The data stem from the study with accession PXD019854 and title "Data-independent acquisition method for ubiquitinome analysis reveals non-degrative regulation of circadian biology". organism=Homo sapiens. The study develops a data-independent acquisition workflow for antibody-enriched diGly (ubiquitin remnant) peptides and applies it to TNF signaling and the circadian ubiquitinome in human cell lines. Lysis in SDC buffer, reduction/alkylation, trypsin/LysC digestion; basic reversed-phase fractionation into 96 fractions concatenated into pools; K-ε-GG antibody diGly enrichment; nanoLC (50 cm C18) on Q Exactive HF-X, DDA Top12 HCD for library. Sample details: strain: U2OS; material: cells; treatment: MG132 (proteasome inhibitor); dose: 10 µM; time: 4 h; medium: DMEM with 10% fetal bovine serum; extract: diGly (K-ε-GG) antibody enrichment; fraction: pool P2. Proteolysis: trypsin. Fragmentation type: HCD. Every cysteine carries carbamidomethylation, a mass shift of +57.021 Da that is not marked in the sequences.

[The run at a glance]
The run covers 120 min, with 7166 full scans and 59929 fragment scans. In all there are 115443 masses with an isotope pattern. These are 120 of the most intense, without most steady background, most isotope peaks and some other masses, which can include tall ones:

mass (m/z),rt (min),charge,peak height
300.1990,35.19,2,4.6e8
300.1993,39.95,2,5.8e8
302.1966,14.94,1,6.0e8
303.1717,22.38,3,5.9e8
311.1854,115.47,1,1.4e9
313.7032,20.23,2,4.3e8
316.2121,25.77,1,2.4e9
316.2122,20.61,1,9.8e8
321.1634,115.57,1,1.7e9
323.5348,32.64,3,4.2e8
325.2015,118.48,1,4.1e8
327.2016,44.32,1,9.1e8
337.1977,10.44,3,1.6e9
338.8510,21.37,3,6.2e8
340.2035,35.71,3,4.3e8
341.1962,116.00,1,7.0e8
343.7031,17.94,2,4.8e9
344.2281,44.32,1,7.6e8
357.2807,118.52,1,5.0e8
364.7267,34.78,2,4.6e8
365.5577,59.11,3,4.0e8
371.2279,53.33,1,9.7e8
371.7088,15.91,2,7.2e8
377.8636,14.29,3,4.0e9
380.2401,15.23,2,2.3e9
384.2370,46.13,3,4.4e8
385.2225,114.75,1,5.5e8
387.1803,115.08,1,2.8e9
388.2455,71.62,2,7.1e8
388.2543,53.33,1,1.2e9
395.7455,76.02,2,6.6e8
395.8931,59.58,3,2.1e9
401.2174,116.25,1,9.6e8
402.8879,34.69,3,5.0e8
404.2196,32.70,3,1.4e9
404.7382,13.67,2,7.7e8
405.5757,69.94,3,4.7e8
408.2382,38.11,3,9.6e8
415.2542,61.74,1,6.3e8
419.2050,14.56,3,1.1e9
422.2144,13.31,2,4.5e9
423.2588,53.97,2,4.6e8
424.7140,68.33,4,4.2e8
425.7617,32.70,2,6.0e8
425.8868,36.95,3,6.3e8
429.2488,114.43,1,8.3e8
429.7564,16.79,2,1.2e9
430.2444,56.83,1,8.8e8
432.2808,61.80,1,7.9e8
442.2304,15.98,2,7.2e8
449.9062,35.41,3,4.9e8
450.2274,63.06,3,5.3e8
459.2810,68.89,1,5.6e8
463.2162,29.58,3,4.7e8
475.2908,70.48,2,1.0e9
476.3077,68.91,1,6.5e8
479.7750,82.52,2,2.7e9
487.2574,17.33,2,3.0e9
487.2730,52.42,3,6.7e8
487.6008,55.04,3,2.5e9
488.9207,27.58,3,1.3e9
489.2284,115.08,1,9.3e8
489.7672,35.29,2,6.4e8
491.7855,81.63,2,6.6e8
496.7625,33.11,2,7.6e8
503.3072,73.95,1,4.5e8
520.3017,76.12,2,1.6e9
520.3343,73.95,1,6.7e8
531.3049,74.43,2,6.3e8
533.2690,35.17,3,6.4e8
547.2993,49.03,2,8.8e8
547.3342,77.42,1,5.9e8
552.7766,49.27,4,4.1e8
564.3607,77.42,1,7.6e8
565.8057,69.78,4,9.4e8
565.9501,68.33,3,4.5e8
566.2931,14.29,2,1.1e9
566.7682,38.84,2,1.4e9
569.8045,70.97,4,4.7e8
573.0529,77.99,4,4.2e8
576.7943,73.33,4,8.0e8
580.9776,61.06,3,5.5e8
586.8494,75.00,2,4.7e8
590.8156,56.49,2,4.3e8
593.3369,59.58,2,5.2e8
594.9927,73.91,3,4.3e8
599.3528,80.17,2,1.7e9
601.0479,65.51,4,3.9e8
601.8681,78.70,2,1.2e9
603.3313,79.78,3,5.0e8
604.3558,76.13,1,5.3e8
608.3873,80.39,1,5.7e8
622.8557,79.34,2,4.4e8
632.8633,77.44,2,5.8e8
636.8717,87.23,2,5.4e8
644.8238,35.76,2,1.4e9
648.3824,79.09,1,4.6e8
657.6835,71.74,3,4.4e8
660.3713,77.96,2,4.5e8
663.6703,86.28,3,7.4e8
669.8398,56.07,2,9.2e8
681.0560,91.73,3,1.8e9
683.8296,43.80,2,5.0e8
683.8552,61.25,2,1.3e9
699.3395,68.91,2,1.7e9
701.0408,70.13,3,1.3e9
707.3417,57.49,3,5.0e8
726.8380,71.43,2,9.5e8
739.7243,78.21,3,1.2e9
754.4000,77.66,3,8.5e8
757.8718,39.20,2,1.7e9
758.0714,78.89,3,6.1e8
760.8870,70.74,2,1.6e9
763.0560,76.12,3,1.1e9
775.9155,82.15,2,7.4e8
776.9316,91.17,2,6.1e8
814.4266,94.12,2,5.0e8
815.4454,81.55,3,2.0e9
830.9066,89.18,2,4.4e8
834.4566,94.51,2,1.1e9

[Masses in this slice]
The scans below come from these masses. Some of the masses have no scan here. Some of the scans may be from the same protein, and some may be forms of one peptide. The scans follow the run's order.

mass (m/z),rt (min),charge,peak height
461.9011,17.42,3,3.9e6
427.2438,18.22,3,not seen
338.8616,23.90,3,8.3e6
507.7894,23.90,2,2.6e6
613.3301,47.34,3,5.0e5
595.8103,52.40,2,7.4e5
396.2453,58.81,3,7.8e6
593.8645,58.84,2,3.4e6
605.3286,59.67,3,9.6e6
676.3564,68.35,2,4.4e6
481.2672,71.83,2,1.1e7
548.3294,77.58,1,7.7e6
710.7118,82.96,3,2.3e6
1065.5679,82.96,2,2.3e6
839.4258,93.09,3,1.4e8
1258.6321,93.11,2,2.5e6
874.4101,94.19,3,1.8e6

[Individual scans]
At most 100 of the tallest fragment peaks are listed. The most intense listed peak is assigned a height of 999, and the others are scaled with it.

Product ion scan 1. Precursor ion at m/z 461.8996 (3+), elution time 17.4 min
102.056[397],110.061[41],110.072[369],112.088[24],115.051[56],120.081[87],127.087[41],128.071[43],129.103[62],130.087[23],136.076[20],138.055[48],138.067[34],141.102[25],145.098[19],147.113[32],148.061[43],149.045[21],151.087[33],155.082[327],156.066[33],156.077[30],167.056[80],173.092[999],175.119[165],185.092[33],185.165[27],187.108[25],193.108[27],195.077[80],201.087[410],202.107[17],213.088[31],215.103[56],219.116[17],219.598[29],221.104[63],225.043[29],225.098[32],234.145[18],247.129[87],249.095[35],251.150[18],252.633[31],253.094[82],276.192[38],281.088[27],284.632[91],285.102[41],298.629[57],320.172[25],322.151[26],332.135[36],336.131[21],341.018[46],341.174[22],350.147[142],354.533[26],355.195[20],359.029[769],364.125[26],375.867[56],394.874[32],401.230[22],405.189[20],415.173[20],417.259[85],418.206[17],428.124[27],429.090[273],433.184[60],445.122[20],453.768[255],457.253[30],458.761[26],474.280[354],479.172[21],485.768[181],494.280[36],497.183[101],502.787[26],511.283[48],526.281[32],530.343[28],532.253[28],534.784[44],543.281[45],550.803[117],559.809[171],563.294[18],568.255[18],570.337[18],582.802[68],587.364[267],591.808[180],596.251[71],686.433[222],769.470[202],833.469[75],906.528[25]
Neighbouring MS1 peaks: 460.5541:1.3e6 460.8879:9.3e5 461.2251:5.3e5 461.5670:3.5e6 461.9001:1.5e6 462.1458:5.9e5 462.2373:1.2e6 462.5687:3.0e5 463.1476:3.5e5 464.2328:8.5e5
Ion assignments: 175.119 [y1] | 417.259 [y2] | 474.280 [y3] | 587.364 [y4] | 686.433 [y5] | 833.469 [y6] | 485.768 [y7 2+] | 543.281 [y8 2+] | 591.808 [y9 2+] | 394.874 [y9 3+] | 201.087 [b2] | 457.253 [y3-NH3] | 570.337 [y4-NH3] | 769.470 [y6-CH4SO] | 906.528 [y7-CH4SO] | 453.768 [y7-CH4SO 2+] | 511.283 [y8-CH4SO 2+] | 559.809 [y9-CH4SO 2+] | 582.802 [y9-H2O 2+] | 173.092 [a2] | 350.147 [PDH internal] | 497.183 [PDHM(+15.99) internal] | 596.251 [PDHM(+15.99)V internal] | 102.056 [E immonium] | 110.072 [H immonium] | 112.088 [R-NH3 immonium]
Suggested sequence: AEPDHM(+15.99)VLGK(+114.04)R with an M+1 precursor, probability 0.99

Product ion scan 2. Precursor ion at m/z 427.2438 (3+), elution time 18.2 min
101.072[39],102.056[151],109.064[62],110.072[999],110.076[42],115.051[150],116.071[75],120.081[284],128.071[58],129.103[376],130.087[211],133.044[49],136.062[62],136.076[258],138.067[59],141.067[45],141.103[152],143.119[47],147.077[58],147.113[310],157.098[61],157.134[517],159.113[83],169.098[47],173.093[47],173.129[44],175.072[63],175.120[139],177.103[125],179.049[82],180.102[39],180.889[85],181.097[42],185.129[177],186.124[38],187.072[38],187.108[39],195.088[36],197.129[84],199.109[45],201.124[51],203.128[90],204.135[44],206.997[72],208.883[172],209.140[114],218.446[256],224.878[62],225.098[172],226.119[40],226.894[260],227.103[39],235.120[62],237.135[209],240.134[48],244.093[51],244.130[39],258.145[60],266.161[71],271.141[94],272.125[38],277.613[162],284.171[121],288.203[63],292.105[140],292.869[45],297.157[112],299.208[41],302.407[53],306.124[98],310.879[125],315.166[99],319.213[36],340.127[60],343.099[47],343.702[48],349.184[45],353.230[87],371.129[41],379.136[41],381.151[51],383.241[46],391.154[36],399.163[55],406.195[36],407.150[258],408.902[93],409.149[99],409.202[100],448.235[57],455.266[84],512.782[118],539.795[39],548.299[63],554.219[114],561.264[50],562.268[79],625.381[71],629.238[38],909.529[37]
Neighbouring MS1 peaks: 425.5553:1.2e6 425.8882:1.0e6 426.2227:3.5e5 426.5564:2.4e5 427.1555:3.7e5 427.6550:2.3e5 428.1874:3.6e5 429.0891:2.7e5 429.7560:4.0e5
Ion assignments: 147.113 [y1] | 284.171 [y2] | 383.241 [y3] | 625.381 [y4] | 909.529 [y7] | 455.266 [y7 2+] | 512.782 [y8 2+] | 548.299 [y9 2+] | 185.129 [b2] | 129.103 [y1-H2O] | 130.087 [y1-NH3] | 266.161 [y2-H2O] | 157.134 [a2] | 244.093 [ADG internal] | 272.125 [DGV internal] | 101.072 [Q immonium] | 110.072 [H immonium]
Suggested sequence: ALADGVQK(+114.04)VHK, probability 0.99

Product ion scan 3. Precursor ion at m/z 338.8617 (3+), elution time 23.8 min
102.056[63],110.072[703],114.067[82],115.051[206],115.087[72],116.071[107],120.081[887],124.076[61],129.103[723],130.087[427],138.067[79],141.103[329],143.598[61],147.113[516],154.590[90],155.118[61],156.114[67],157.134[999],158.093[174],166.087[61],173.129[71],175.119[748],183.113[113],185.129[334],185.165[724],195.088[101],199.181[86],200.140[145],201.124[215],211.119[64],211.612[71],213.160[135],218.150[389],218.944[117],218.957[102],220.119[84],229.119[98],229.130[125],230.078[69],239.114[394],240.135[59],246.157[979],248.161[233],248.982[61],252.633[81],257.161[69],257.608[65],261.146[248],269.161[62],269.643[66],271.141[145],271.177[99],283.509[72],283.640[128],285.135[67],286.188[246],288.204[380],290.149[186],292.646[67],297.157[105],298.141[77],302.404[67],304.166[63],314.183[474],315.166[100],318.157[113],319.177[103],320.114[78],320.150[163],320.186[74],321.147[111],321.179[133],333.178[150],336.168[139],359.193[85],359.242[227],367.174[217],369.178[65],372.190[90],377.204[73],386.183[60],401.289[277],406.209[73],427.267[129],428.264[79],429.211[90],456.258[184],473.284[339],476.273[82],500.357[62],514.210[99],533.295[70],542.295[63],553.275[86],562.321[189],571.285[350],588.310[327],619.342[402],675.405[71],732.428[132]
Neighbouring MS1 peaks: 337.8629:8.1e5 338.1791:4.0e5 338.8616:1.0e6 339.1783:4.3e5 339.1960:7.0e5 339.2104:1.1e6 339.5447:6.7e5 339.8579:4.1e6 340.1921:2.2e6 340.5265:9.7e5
Ion assignments: 175.119 [y1] | 246.157 [y2] | 359.242 [y3] | 473.284 [y4] | 588.310 [y5] | 314.183 [b2] | 427.267 [b3] | 542.295 [b4] | 158.093 [y1-NH3] | 229.130 [y2-NH3] | 456.258 [y4-NH3] | 571.285 [y5-NH3] | 297.157 [b2-NH3] | 286.188 [a2]
Suggested sequence: K(+114.04)ALDNLAR, probability 0.99

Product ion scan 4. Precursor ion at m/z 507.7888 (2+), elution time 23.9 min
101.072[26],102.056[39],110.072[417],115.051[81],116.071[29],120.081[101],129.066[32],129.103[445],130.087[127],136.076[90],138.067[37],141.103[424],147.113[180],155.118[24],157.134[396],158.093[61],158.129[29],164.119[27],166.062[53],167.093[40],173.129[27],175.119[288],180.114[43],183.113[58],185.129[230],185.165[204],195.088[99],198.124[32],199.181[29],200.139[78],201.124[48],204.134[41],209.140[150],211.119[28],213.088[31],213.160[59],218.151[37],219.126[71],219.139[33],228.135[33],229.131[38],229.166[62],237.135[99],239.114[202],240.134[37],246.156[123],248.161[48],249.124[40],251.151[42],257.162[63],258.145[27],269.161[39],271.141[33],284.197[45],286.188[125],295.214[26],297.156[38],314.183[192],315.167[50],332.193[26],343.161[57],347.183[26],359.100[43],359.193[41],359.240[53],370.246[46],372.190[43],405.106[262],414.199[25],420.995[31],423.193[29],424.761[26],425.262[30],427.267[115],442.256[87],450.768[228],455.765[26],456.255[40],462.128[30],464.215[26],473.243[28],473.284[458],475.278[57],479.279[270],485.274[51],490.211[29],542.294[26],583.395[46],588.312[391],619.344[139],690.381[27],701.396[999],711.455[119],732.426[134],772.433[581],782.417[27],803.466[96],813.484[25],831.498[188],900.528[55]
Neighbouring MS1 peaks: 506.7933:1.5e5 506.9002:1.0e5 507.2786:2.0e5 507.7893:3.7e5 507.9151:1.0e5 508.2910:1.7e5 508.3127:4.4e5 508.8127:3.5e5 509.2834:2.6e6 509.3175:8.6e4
Same neutral mass as scan 3, at another charge and at about the same time. The peaks in common include scan 3's b2, b3, b4, y1, y2, y3, y4 and y5.
Ion assignments: 175.119 [y1] | 246.156 [y2] | 359.240 [y3] | 473.284 [y4] | 588.312 [y5] | 701.396 [y6] | 772.433 [y7] | 314.183 [b2] | 427.267 [b3] | 542.294 [b4] | 158.093 [y1-NH3] | 229.131 [y2-NH3] | 456.255 [y4-NH3] | 297.156 [b2-NH3] | 286.188 [a2] | 343.161 [LDN internal] | 414.199 [ALDN internal]
Suggested sequence: K(+114.04)ALDNLAR, probability 0.99

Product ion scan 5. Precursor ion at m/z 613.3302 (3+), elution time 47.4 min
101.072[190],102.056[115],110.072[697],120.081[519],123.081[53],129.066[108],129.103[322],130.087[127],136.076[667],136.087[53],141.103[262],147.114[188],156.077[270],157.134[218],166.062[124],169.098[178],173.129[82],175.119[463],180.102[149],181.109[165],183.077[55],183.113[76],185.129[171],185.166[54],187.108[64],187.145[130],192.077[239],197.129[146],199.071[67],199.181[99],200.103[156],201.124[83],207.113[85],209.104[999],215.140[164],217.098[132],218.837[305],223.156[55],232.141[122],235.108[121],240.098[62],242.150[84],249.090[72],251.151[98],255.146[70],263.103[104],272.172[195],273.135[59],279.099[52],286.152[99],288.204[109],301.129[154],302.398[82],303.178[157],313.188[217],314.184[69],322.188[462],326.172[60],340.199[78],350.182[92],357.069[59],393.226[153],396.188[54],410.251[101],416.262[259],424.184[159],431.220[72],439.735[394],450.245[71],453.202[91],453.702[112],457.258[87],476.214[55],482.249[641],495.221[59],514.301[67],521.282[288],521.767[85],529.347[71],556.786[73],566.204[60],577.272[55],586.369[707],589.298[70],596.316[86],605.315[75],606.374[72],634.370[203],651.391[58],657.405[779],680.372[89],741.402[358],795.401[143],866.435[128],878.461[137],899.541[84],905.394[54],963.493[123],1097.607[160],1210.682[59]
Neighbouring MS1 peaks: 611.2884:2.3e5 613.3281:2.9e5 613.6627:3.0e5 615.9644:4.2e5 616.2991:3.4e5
Ion assignments: no ion series assigned
Suggested sequence: none found

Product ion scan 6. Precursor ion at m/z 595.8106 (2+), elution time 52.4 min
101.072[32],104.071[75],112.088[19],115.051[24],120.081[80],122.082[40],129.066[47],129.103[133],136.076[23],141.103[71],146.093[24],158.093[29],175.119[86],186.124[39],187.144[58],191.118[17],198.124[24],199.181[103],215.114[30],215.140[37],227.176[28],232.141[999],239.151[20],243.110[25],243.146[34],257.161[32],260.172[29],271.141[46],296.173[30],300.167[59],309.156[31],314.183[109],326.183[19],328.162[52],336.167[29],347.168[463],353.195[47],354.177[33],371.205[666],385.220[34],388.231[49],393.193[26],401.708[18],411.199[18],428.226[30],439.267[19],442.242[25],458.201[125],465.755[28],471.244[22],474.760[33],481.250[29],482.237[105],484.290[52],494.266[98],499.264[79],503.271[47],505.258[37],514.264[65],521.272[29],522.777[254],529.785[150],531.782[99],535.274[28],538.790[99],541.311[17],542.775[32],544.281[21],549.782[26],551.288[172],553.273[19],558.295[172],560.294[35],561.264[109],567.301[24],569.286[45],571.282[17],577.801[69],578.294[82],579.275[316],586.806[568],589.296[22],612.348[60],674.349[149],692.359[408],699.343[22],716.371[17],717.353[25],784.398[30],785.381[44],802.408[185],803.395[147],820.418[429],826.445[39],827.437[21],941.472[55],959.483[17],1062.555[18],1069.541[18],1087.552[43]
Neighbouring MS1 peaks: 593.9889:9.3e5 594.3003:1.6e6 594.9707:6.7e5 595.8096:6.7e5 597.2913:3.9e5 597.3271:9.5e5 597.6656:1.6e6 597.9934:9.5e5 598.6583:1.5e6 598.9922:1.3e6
Ion assignments: no ion series assigned
Suggested sequence: no peptide assigned

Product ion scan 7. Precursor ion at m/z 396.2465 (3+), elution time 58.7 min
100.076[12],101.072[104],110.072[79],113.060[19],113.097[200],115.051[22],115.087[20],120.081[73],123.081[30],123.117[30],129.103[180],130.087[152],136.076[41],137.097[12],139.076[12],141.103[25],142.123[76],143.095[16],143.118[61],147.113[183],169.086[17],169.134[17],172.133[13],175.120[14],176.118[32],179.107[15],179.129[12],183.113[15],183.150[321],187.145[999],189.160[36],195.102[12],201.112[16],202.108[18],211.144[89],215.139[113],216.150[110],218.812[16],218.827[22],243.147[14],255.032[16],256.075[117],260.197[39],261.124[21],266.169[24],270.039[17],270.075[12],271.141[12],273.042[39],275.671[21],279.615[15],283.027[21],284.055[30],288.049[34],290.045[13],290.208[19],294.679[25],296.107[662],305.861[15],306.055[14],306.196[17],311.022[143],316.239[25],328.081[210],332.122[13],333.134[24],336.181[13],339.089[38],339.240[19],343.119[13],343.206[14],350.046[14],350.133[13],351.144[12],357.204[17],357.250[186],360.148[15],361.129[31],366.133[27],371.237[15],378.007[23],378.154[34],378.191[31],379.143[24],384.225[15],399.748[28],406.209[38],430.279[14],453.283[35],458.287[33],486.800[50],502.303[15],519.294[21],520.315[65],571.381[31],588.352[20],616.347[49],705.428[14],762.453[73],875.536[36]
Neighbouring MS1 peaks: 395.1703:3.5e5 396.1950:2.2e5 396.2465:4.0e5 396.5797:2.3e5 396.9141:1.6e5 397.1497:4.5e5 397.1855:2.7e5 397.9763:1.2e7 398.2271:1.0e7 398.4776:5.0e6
Ion assignments: 147.113 [y1] | 260.197 [y2] | 357.250 [y3] | 179.129 [y3 2+] | 520.315 [y4] | 762.453 [y5] | 875.536 [y6] | 486.800 [y7 2+] | 215.139 [b2] | 129.103 [y1-H2O] | 130.087 [y1-NH3] | 339.240 [y3-H2O] | 502.303 [y4-H2O] | 187.145 [a2] | 453.283 [PIK(+114.04) internal] | 519.294 [IK(+114.04)Y internal] | 616.347 [PIK(+114.04)Y internal] | 136.076 [Y immonium]
Suggested sequence: TIPIK(+114.04)YPLK, probability 0.99

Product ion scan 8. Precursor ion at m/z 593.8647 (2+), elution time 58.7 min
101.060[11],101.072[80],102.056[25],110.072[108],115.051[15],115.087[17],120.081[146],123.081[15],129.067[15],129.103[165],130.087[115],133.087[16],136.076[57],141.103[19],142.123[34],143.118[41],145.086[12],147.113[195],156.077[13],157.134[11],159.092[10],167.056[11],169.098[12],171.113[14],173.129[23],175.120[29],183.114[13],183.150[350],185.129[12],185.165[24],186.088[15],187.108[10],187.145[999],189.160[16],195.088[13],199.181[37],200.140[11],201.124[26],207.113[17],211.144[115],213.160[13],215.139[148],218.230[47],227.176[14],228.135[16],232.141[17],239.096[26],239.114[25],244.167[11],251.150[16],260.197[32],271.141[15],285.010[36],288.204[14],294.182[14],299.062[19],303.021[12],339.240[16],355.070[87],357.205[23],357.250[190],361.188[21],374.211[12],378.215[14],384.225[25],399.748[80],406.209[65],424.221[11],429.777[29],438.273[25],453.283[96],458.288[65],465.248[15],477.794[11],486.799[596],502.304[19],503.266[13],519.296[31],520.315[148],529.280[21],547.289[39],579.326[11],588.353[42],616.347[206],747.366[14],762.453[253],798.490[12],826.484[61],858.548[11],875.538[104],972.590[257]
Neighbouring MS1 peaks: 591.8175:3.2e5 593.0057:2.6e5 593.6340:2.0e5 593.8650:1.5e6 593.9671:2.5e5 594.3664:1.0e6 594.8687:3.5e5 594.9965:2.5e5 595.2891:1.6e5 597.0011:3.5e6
The same neutral mass as scan 7, in a different charge state and at about the same time. Recurring here: that scan's b2, y1, y2, y3, y4, y5, y6 and y7 2+.
Ion assignments: 147.113 [y1] | 260.197 [y2] | 357.250 [y3] | 520.315 [y4] | 762.453 [y5] | 875.538 [y6] | 438.273 [y6 2+] | 972.590 [y7] | 486.799 [y7 2+] | 215.139 [b2] | 129.103 [y1-H2O] | 130.087 [y1-NH3] | 339.240 [y3-H2O] | 502.304 [y4-H2O] | 294.182 [b3-H2O] | 187.145 [a2] | 183.150 [IP-CO internal] | 211.144 [IP internal] | 374.211 [YPL internal] | 378.215 [K(+114.04)Y-CO internal] | 406.209 [K(+114.04)Y internal] | 453.283 [PIK(+114.04) internal] | 503.266 [K(+114.04)YP internal] | 519.296 [IK(+114.04)Y internal] | 616.347 [PIK(+114.04)Y internal] | 826.484 [PIK(+114.04)YPL internal] | 136.076 [Y immonium]
Suggested sequence: TIPIK(+114.04)YPLK, probability 0.99

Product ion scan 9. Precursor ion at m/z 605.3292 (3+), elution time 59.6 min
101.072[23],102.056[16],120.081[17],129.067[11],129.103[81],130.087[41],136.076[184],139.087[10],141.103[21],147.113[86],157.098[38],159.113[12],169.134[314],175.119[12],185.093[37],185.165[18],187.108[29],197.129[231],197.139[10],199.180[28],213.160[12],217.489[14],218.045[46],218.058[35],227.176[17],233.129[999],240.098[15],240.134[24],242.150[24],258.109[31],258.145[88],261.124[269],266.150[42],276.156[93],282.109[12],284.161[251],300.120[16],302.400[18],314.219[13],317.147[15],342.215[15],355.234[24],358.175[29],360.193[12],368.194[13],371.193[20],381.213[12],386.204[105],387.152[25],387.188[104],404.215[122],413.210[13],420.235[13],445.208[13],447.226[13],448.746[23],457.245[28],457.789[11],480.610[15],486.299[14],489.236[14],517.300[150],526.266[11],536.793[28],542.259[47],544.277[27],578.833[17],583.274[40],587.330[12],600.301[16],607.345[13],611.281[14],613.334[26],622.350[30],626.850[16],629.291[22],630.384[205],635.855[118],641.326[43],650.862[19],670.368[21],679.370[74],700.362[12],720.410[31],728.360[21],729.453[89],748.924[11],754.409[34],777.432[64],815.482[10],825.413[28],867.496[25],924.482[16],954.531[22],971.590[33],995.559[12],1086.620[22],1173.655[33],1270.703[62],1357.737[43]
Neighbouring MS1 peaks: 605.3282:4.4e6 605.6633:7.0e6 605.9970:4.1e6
Ion assignments: 147.113 [y1] | 276.156 [y2] | 404.215 [y3] | 517.300 [y4] | 630.384 [y5] | 729.453 [y6] | 971.590 [y7] | 486.299 [y7 2+] | 1086.620 [y8] | 1173.655 [y9] | 587.330 [y9 2+] | 1270.703 [y10] | 635.855 [y10 2+] | 1357.737 [y11] | 679.370 [y11 2+] | 777.432 [y13 2+] | 261.124 [b2] | 358.175 [b3] | 457.245 [b4] | 544.277 [b5] | 641.326 [b6] | 728.360 [b7] | 129.103 [y1-H2O] | 130.087 [y1-NH3] | 258.145 [y2-H2O] | 386.204 [y3-H2O] | 387.188 [y3-NH3] | 626.850 [y10-H2O 2+] | 670.368 [y11-H2O 2+] | 526.266 [b5-H2O] | 233.129 [a2] | 613.334 [a6] | 157.098 [SP-CO internal] | 159.113 [VS-CO internal] | 169.134 [PV-CO internal] | 185.093 [SP internal] | 185.165 [VL-CO internal] | 187.108 [VS internal] | 197.129 [PV internal] | 199.180 [LI-CO internal] | 213.160 [VL internal] | 227.176 [LI internal] | 240.098 [QE-H2O internal] | 242.150 [IQ internal] | 258.109 [QE internal] | 266.150 [PVS-H2O internal] | 282.109 [PSD-H2O internal] | 284.161 [PVS internal] | 300.120 [PSD internal] | 314.219 [K(+114.04)V-CO internal] | 342.215 [K(+114.04)V internal] | 355.234 [LIQ internal] | 360.193 [YPV internal] | 371.193 [IQE internal] | 381.213 [PVSP internal] | 387.152 [SPSD internal] | 445.208 [SDK(+114.04) internal] | 447.226 [YPVS internal] | 542.259 [PSDK(+114.04) internal] | 583.274 [PVSPSD internal] | 754.409 [PSDK(+114.04)VL internal] | 101.072 [Q immonium] | 102.056 [E immonium] | 136.076 [Y immonium]
Suggested sequence: PYPVSPSDK(+114.04)VLIQEK, probability 0.99

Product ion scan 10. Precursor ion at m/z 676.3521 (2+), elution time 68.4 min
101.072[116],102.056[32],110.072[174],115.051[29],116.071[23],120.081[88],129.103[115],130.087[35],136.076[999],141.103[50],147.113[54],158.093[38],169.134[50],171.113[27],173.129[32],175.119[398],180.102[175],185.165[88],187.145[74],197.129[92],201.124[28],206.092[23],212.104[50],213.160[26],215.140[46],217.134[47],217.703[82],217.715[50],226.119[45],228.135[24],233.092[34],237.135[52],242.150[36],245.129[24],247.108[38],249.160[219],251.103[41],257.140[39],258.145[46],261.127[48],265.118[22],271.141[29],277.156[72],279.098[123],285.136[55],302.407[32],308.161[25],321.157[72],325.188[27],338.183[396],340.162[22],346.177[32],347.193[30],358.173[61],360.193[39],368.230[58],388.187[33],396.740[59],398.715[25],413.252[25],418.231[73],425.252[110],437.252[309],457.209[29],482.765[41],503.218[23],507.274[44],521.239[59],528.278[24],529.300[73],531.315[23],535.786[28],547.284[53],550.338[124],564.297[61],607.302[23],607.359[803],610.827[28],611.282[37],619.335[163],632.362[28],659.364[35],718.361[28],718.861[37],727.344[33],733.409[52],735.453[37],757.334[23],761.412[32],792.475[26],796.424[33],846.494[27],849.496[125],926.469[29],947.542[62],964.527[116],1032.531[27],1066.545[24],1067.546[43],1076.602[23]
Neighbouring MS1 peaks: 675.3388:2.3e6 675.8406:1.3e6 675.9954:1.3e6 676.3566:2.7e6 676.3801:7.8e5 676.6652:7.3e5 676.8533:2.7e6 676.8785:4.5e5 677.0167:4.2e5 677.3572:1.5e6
Ion assignments: 175.119 [y1] | 338.183 [y2] | 437.252 [y3] | 550.338 [y4] | 607.359 [y5] | 849.496 [y6] | 425.252 [y6 2+] | 964.527 [y7] | 482.765 [y7 2+] | 564.297 [y8 2+] | 388.187 [b3] | 503.218 [b4] | 158.093 [y1-NH3] | 321.157 [y2-NH3] | 727.344 [b5-H2O] | 197.129 [a2] | 360.193 [a3] | 171.113 [GL internal] | 185.165 [LV-CO internal] | 213.160 [LV internal] | 249.160 [LY-CO internal] | 251.103 [YD-CO internal] | 277.156 [LY internal] | 279.098 [YD internal] | 358.173 [DK(+114.04) internal] | 413.252 [K(+114.04)GL internal] | 521.239 [YDK(+114.04) internal] | 528.278 [DK(+114.04)GL internal] | 101.072 [Q immonium] | 136.076 [Y immonium]
Suggested sequence: (-17.03)-QLYDK(+114.04)GLVYR, probability 0.99

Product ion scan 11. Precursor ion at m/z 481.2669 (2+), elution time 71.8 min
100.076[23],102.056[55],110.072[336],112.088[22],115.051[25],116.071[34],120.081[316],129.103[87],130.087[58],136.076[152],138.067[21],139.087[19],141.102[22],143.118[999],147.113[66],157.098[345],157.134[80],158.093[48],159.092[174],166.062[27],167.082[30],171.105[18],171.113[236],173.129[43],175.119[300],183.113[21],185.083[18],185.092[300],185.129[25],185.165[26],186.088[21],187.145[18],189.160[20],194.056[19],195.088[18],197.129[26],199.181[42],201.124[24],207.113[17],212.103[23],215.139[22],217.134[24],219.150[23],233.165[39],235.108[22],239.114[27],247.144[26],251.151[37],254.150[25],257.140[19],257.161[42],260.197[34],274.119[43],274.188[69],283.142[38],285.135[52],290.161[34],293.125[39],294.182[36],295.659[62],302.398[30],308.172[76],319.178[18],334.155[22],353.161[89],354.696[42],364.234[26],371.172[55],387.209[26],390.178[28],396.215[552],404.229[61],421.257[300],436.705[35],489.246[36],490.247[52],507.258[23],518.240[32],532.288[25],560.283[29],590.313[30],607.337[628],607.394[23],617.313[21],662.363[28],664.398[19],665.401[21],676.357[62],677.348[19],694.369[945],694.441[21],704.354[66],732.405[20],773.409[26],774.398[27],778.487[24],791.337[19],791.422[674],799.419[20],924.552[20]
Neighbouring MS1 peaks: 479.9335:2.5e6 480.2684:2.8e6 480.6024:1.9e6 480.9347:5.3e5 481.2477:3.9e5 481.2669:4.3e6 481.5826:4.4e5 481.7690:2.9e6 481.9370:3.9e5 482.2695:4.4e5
Ion assignments: 175.119 [y1] | 274.188 [y2] | 421.257 [y3] | 607.337 [y4] | 694.369 [y5] | 791.422 [y6] | 396.215 [y6 2+] | 171.113 [b2] | 158.093 [y1-NH3] | 257.161 [y2-NH3] | 404.229 [y3-NH3] | 590.313 [y4-NH3] | 295.659 [y4-NH3 2+] | 676.357 [y5-H2O] | 677.348 [y5-NH3] | 773.409 [y6-H2O] | 774.398 [y6-NH3] | 387.209 [y6-H2O 2+] | 143.118 [a2] | 157.098 [PS-CO internal] | 167.082 [PS-H2O internal] | 185.092 [PS internal] | 197.129 [VP internal] | 219.150 [FV-CO internal] | 247.144 [FV internal] | 274.119 [SW internal] | 334.155 [WF internal] | 353.161 [PSW-H2O internal] | 371.172 [PSW internal] | 518.240 [PSWF internal] | 617.313 [PSWFV internal] | 112.088 [R-NH3 immonium] | 120.081 [F immonium] | 159.092 [W immonium]
Suggested sequence: AVPSWFVR, probability 0.95

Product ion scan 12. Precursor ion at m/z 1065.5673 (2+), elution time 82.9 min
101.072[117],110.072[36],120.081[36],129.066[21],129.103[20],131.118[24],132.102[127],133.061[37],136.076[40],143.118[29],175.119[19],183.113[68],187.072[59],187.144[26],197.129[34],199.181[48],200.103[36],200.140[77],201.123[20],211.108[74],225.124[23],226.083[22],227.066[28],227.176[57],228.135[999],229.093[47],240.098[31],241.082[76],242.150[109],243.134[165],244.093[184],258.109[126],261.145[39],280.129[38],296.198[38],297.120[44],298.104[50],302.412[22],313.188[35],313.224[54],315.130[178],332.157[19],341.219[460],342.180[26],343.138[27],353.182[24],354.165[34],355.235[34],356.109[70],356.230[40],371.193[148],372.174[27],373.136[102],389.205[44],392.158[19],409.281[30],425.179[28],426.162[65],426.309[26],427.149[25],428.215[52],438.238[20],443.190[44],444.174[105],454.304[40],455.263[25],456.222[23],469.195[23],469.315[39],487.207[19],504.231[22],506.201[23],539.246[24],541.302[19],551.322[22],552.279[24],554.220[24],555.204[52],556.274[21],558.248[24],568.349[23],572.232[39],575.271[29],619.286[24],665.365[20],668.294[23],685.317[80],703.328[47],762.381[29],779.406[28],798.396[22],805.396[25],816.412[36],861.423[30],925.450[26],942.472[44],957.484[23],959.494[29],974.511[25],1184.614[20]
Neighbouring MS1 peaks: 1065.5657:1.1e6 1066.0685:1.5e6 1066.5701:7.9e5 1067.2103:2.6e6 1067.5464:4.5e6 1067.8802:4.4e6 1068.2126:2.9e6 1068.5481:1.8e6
Ion assignments: 132.102 [y1] | 261.145 [y2] | 389.205 [y3] | 504.231 [y4] | 575.271 [y5] | 703.328 [y6] | 816.412 [y7] | 228.135 [b2] | 341.219 [b3] | 454.304 [b4] | 568.349 [b5] | 959.494 [b8] | 243.134 [y2-H2O] | 371.193 [y3-H2O] | 372.174 [y3-NH3] | 487.207 [y4-NH3] | 558.248 [y5-NH3] | 685.317 [y6-H2O] | 798.396 [y7-H2O] | 211.108 [b2-NH3] | 551.322 [b5-NH3] | 665.365 [b6-NH3] | 779.406 [b7-NH3] | 942.472 [b8-NH3] | 1184.614 [b9-NH3] | 200.140 [a2] | 313.224 [a3] | 426.309 [a4] | 187.072 [AD internal] | 199.181 [IL-CO internal] | 200.103 [QA internal] | 227.176 [IL internal] | 229.093 [NN internal] | 240.098 [QE-H2O internal] | 242.150 [LQ internal] | 244.093 [DQ internal] | 258.109 [QE internal] | 313.188 [LQA internal] | 315.130 [QAD internal] | 342.180 [LNN internal] | 343.138 [NNN internal] | 355.235 [ILQ internal] | 356.230 [K(+114.04)I internal] | 373.136 [DQE internal] | 392.158 [NNY internal] | 428.215 [LQAD internal] | 443.190 [QADQ internal] | 444.174 [ADQE internal] | 455.263 [NILN internal] | 456.222 [LNNN internal] | 469.315 [K(+114.04)IL internal] | 506.201 [NNNY internal] | 101.072 [Q immonium] | 136.076 [Y immonium]
Suggested sequence: LNILNNNYK(+114.04)ILQADQEL, probability 0.99

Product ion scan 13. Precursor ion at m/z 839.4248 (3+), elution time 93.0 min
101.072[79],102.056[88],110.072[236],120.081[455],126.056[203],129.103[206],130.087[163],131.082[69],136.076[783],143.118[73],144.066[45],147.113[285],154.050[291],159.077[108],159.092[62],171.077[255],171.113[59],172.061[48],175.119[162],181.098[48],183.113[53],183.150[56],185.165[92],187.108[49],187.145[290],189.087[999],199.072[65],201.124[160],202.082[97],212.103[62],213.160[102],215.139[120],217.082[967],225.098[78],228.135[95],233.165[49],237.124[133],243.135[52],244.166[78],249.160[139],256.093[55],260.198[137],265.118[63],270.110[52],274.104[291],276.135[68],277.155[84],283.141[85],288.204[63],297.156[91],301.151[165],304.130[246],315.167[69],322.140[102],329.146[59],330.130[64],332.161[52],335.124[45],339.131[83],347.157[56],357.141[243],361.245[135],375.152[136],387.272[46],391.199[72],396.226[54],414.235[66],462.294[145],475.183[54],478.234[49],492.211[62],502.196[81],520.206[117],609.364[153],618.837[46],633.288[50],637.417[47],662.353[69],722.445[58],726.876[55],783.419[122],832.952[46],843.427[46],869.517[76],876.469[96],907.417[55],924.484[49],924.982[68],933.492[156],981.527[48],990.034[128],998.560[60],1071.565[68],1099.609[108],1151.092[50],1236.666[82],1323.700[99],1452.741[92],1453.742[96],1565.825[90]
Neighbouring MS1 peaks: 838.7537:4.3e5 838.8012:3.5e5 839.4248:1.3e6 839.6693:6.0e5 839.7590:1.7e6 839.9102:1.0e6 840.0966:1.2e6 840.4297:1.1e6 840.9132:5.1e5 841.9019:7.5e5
Ion assignments: 147.113 [y1] | 260.198 [y2] | 361.245 [y3] | 462.294 [y4] | 609.364 [y5] | 722.445 [y6] | 869.517 [y7] | 998.560 [y8] | 1099.609 [y9] | 1236.666 [y10] | 618.837 [y10 2+] | 1323.700 [y11] | 662.353 [y11 2+] | 1452.741 [y12] | 726.876 [y12 2+] | 1565.825 [y13] | 783.419 [y13 2+] | 832.952 [y14 2+] | 876.469 [y15 2+] | 933.492 [y16 2+] | 990.034 [y17 2+] | 1071.565 [y18 2+] | 217.082 [b2] | 274.104 [b3] | 375.152 [b4] | 129.103 [y1-H2O] | 130.087 [y1-NH3] | 981.527 [y8-NH3] | 924.484 [y16-H2O 2+] | 924.982 [y16-NH3 2+] | 199.072 [b2-H2O] | 256.093 [b3-H2O] | 357.141 [b4-H2O] | 520.206 [b5-H2O] | 633.288 [b6-H2O] | 189.087 [a2] | 347.157 [a4] | 131.082 [GT-CO internal] | 159.077 [GT internal] | 185.165 [VI-CO internal] | 187.108 [SV internal] | 187.145 [TI-CO internal] | 202.082 [NS internal] | 213.160 [VI internal] | 215.139 [TI internal] | 225.098 [SH internal] | 228.135 [LN internal] | 237.124 [TY-CO internal] | 243.135 [IE internal] | 249.160 [YL-CO internal] | 265.118 [TY internal] | 277.155 [YL internal] | 283.141 [NSV-H2O internal] | 297.156 [LNS-H2O internal] | 301.151 [NSV internal] | 304.130 [GTY-H2O internal] | 315.167 [LNS internal] | 322.140 [GTY internal] | 391.199 [YLN internal] | 414.235 [LNSV internal] | 478.234 [YLNS internal] | 102.056 [E immonium] | 110.072 [H immonium] | 120.081 [F immonium] | 136.076 [Y immonium] | 1453.742 [y12 isotope]
Suggested sequence: SEGTYLNSVIESHTEFIFTTIK, probability 0.99

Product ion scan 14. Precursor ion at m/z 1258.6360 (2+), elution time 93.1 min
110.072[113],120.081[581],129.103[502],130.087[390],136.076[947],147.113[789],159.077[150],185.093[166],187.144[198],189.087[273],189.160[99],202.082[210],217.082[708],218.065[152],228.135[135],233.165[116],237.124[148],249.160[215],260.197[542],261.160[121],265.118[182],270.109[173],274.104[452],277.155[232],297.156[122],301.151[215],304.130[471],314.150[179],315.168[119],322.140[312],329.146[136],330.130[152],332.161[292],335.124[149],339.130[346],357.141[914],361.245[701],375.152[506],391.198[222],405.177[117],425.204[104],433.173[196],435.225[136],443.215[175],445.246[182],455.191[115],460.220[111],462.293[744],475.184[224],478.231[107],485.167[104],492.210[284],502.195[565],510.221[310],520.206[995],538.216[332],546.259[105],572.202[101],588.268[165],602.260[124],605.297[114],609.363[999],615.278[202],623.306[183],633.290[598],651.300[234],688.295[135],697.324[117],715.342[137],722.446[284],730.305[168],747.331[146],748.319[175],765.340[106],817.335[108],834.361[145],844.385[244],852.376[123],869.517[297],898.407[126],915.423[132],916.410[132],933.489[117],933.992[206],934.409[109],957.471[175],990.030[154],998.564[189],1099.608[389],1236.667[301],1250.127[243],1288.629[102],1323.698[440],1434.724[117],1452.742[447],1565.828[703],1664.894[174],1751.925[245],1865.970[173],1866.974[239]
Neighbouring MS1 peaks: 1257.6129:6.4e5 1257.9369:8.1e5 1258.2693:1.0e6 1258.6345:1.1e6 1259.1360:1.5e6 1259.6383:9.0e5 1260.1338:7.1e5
The same neutral mass as scan 13, in a different charge state and at about the same time. Shared peaks include scan 13's y8, y9, y10, y11, y12, y13, y16 2+ and y17 2+.
Ion assignments: 147.113 [y1] | 260.197 [y2] | 361.245 [y3] | 462.293 [y4] | 609.363 [y5] | 722.446 [y6] | 869.517 [y7] | 998.564 [y8] | 1099.608 [y9] | 1236.667 [y10] | 1323.698 [y11] | 1452.742 [y12] | 1565.828 [y13] | 1664.894 [y14] | 1751.925 [y15] | 1865.970 [y16] | 933.489 [y16 2+] | 990.030 [y17 2+] | 217.082 [b2] | 274.104 [b3] | 375.152 [b4] | 538.216 [b5] | 651.300 [b6] | 765.340 [b7] | 852.376 [b8] | 129.103 [y1-H2O] | 130.087 [y1-NH3] | 1434.724 [y12-H2O] | 357.141 [b4-H2O] | 520.206 [b5-H2O] | 633.290 [b6-H2O] | 747.331 [b7-H2O] | 748.319 [b7-NH3] | 834.361 [b8-H2O] | 934.409 [b9-NH3] | 189.087 [a2] | 510.221 [a5] | 623.306 [a6] | 1250.127 [p-NH3 2+] | 159.077 [GT internal] | 202.082 [NS internal] | 228.135 [LN internal] | 233.165 [FI-CO internal] | 237.124 [TY-CO internal] | 249.160 [YL-CO internal] | 261.160 [FI internal] | 265.118 [TY internal] | 277.155 [YL internal] | 297.156 [LNS-H2O internal] | 301.151 [NSV internal] | 304.130 [GTY-H2O internal] | 315.168 [LNS internal] | 322.140 [GTY internal] | 391.198 [YLN internal] | 435.225 [GTYL internal] | 455.191 [ESHT internal] | 478.231 [YLNS internal] | 110.072 [H immonium] | 120.081 [F immonium] | 136.076 [Y immonium] | 933.992 [y16 2+ isotope] | 1866.974 [y16 isotope]
Suggested sequence: SEGTYLNSVIESHTEFIFTTIK, probability 0.99

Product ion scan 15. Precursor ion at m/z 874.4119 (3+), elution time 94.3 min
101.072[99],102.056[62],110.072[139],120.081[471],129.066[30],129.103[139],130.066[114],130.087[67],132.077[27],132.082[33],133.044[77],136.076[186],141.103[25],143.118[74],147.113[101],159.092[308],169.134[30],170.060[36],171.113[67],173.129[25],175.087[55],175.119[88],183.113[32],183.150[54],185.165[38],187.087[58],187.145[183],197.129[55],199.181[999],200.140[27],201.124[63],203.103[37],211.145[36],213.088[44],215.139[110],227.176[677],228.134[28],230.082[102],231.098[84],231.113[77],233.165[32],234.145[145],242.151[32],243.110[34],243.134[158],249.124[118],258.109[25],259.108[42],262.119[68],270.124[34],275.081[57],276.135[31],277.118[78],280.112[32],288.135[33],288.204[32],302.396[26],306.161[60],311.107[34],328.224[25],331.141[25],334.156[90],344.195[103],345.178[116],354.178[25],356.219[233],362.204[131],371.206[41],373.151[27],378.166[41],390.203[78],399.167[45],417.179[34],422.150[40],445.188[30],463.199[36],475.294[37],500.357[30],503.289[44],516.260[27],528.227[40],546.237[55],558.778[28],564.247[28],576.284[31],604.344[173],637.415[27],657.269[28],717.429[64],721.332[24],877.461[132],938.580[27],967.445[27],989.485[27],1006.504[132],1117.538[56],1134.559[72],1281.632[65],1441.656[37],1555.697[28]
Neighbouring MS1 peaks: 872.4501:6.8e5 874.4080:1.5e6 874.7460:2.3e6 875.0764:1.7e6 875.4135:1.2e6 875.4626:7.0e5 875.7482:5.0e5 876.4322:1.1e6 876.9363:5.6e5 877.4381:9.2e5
Ion assignments: 147.113 [y1] | 234.145 [y2] | 362.204 [y3] | 604.344 [y4] | 717.429 [y5] | 877.461 [y6] | 1006.504 [y7] | 1134.559 [y8] | 1281.632 [y9] | 1441.656 [y10] | 721.332 [y10 2+] | 1555.697 [y11] | 227.176 [b2] | 356.219 [b3] | 503.289 [b4] | 129.103 [y1-H2O] | 130.087 [y1-NH3] | 344.195 [y3-H2O] | 345.178 [y3-NH3] | 989.485 [y7-NH3] | 1117.538 [y8-NH3] | 558.778 [y8-H2O 2+] | 199.181 [a2] | 328.224 [a3] | 475.294 [a4] | 203.103 [TE-CO internal] | 213.088 [TE-H2O internal] | 215.139 [LE-CO internal] | 231.098 [TE internal] | 243.134 [LE internal] | 249.124 [EF-CO internal] | 258.109 [QE internal] | 259.108 [EF-H2O internal] | 262.119 [FN internal] | 270.124 [WT-H2O internal] | 275.081 [NC internal] | 276.135 [FQ internal] | 277.118 [EF internal] | 288.135 [WT internal] | 306.161 [FW-CO internal] | 334.156 [FW internal] | 371.206 [K(+114.04)Q internal] | 378.166 [TEF internal] | 390.203 [LEF internal] | 399.167 [WTE-H2O internal] | 417.179 [WTE internal] | 422.150 [FNC internal] | 445.188 [EFW-H2O internal] | 463.199 [EFW internal] | 516.260 [CLK(+114.04) internal] | 564.247 [EFWT internal] | 576.284 [LEFW internal] | 101.072 [Q immonium] | 102.056 [E immonium] | 120.081 [F immonium] | 133.044 [C(cam) immonium] | 159.092 [W immonium]
Suggested sequence: ILEFWTEFNCFQECLK(+114.04)QSK, probability 0.99

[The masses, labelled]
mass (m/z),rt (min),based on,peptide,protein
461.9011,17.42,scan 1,AEPDHM(+15.99)VLGK(+114.04)R with an M+1 precursor,IARS1
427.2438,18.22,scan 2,ALADGVQK(+114.04)VHK,APOL1
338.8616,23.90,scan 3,K(+114.04)ALDNLAR,APOL1
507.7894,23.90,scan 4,K(+114.04)ALDNLAR,APOL1
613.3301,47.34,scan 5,unknown,-
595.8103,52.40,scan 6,unknown,-
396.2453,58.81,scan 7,TIPIK(+114.04)YPLK,IARS1
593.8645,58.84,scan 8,TIPIK(+114.04)YPLK,IARS1
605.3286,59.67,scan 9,PYPVSPSDK(+114.04)VLIQEK,IARS1
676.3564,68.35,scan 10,(-17.03)-QLYDK(+114.04)GLVYR,IARS1
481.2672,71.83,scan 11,AVPSWFVR,IARS1
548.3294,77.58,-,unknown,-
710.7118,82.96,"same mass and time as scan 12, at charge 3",LNILNNNYK(+114.04)ILQADQEL,APOL1
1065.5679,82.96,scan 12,LNILNNNYK(+114.04)ILQADQEL,APOL1
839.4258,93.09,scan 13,SEGTYLNSVIESHTEFIFTTIK,IARS1
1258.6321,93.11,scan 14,SEGTYLNSVIESHTEFIFTTIK,IARS1
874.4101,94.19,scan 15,ILEFWTEFNCFQECLK(+114.04)QSK,IARS1

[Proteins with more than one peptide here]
- Scans 1, 7, 8, 9, 10, 11, 13, 14 and 15: 7 peptides of Isoleucine--tRNA ligase, cytoplasmic (IARS1, P41252). These scans cover residues 18-36, 165-174, 411-418, 840-848, 894-904, 1017-1038 and 1043-1057 of its 1262 residues.
- Scans 2, 3, 4 and 12: 3 peptides of Apolipoprotein L1 (APOL1, O14791). These scans cover residues 113-120, 160-170 and 382-398 of its 398 residues.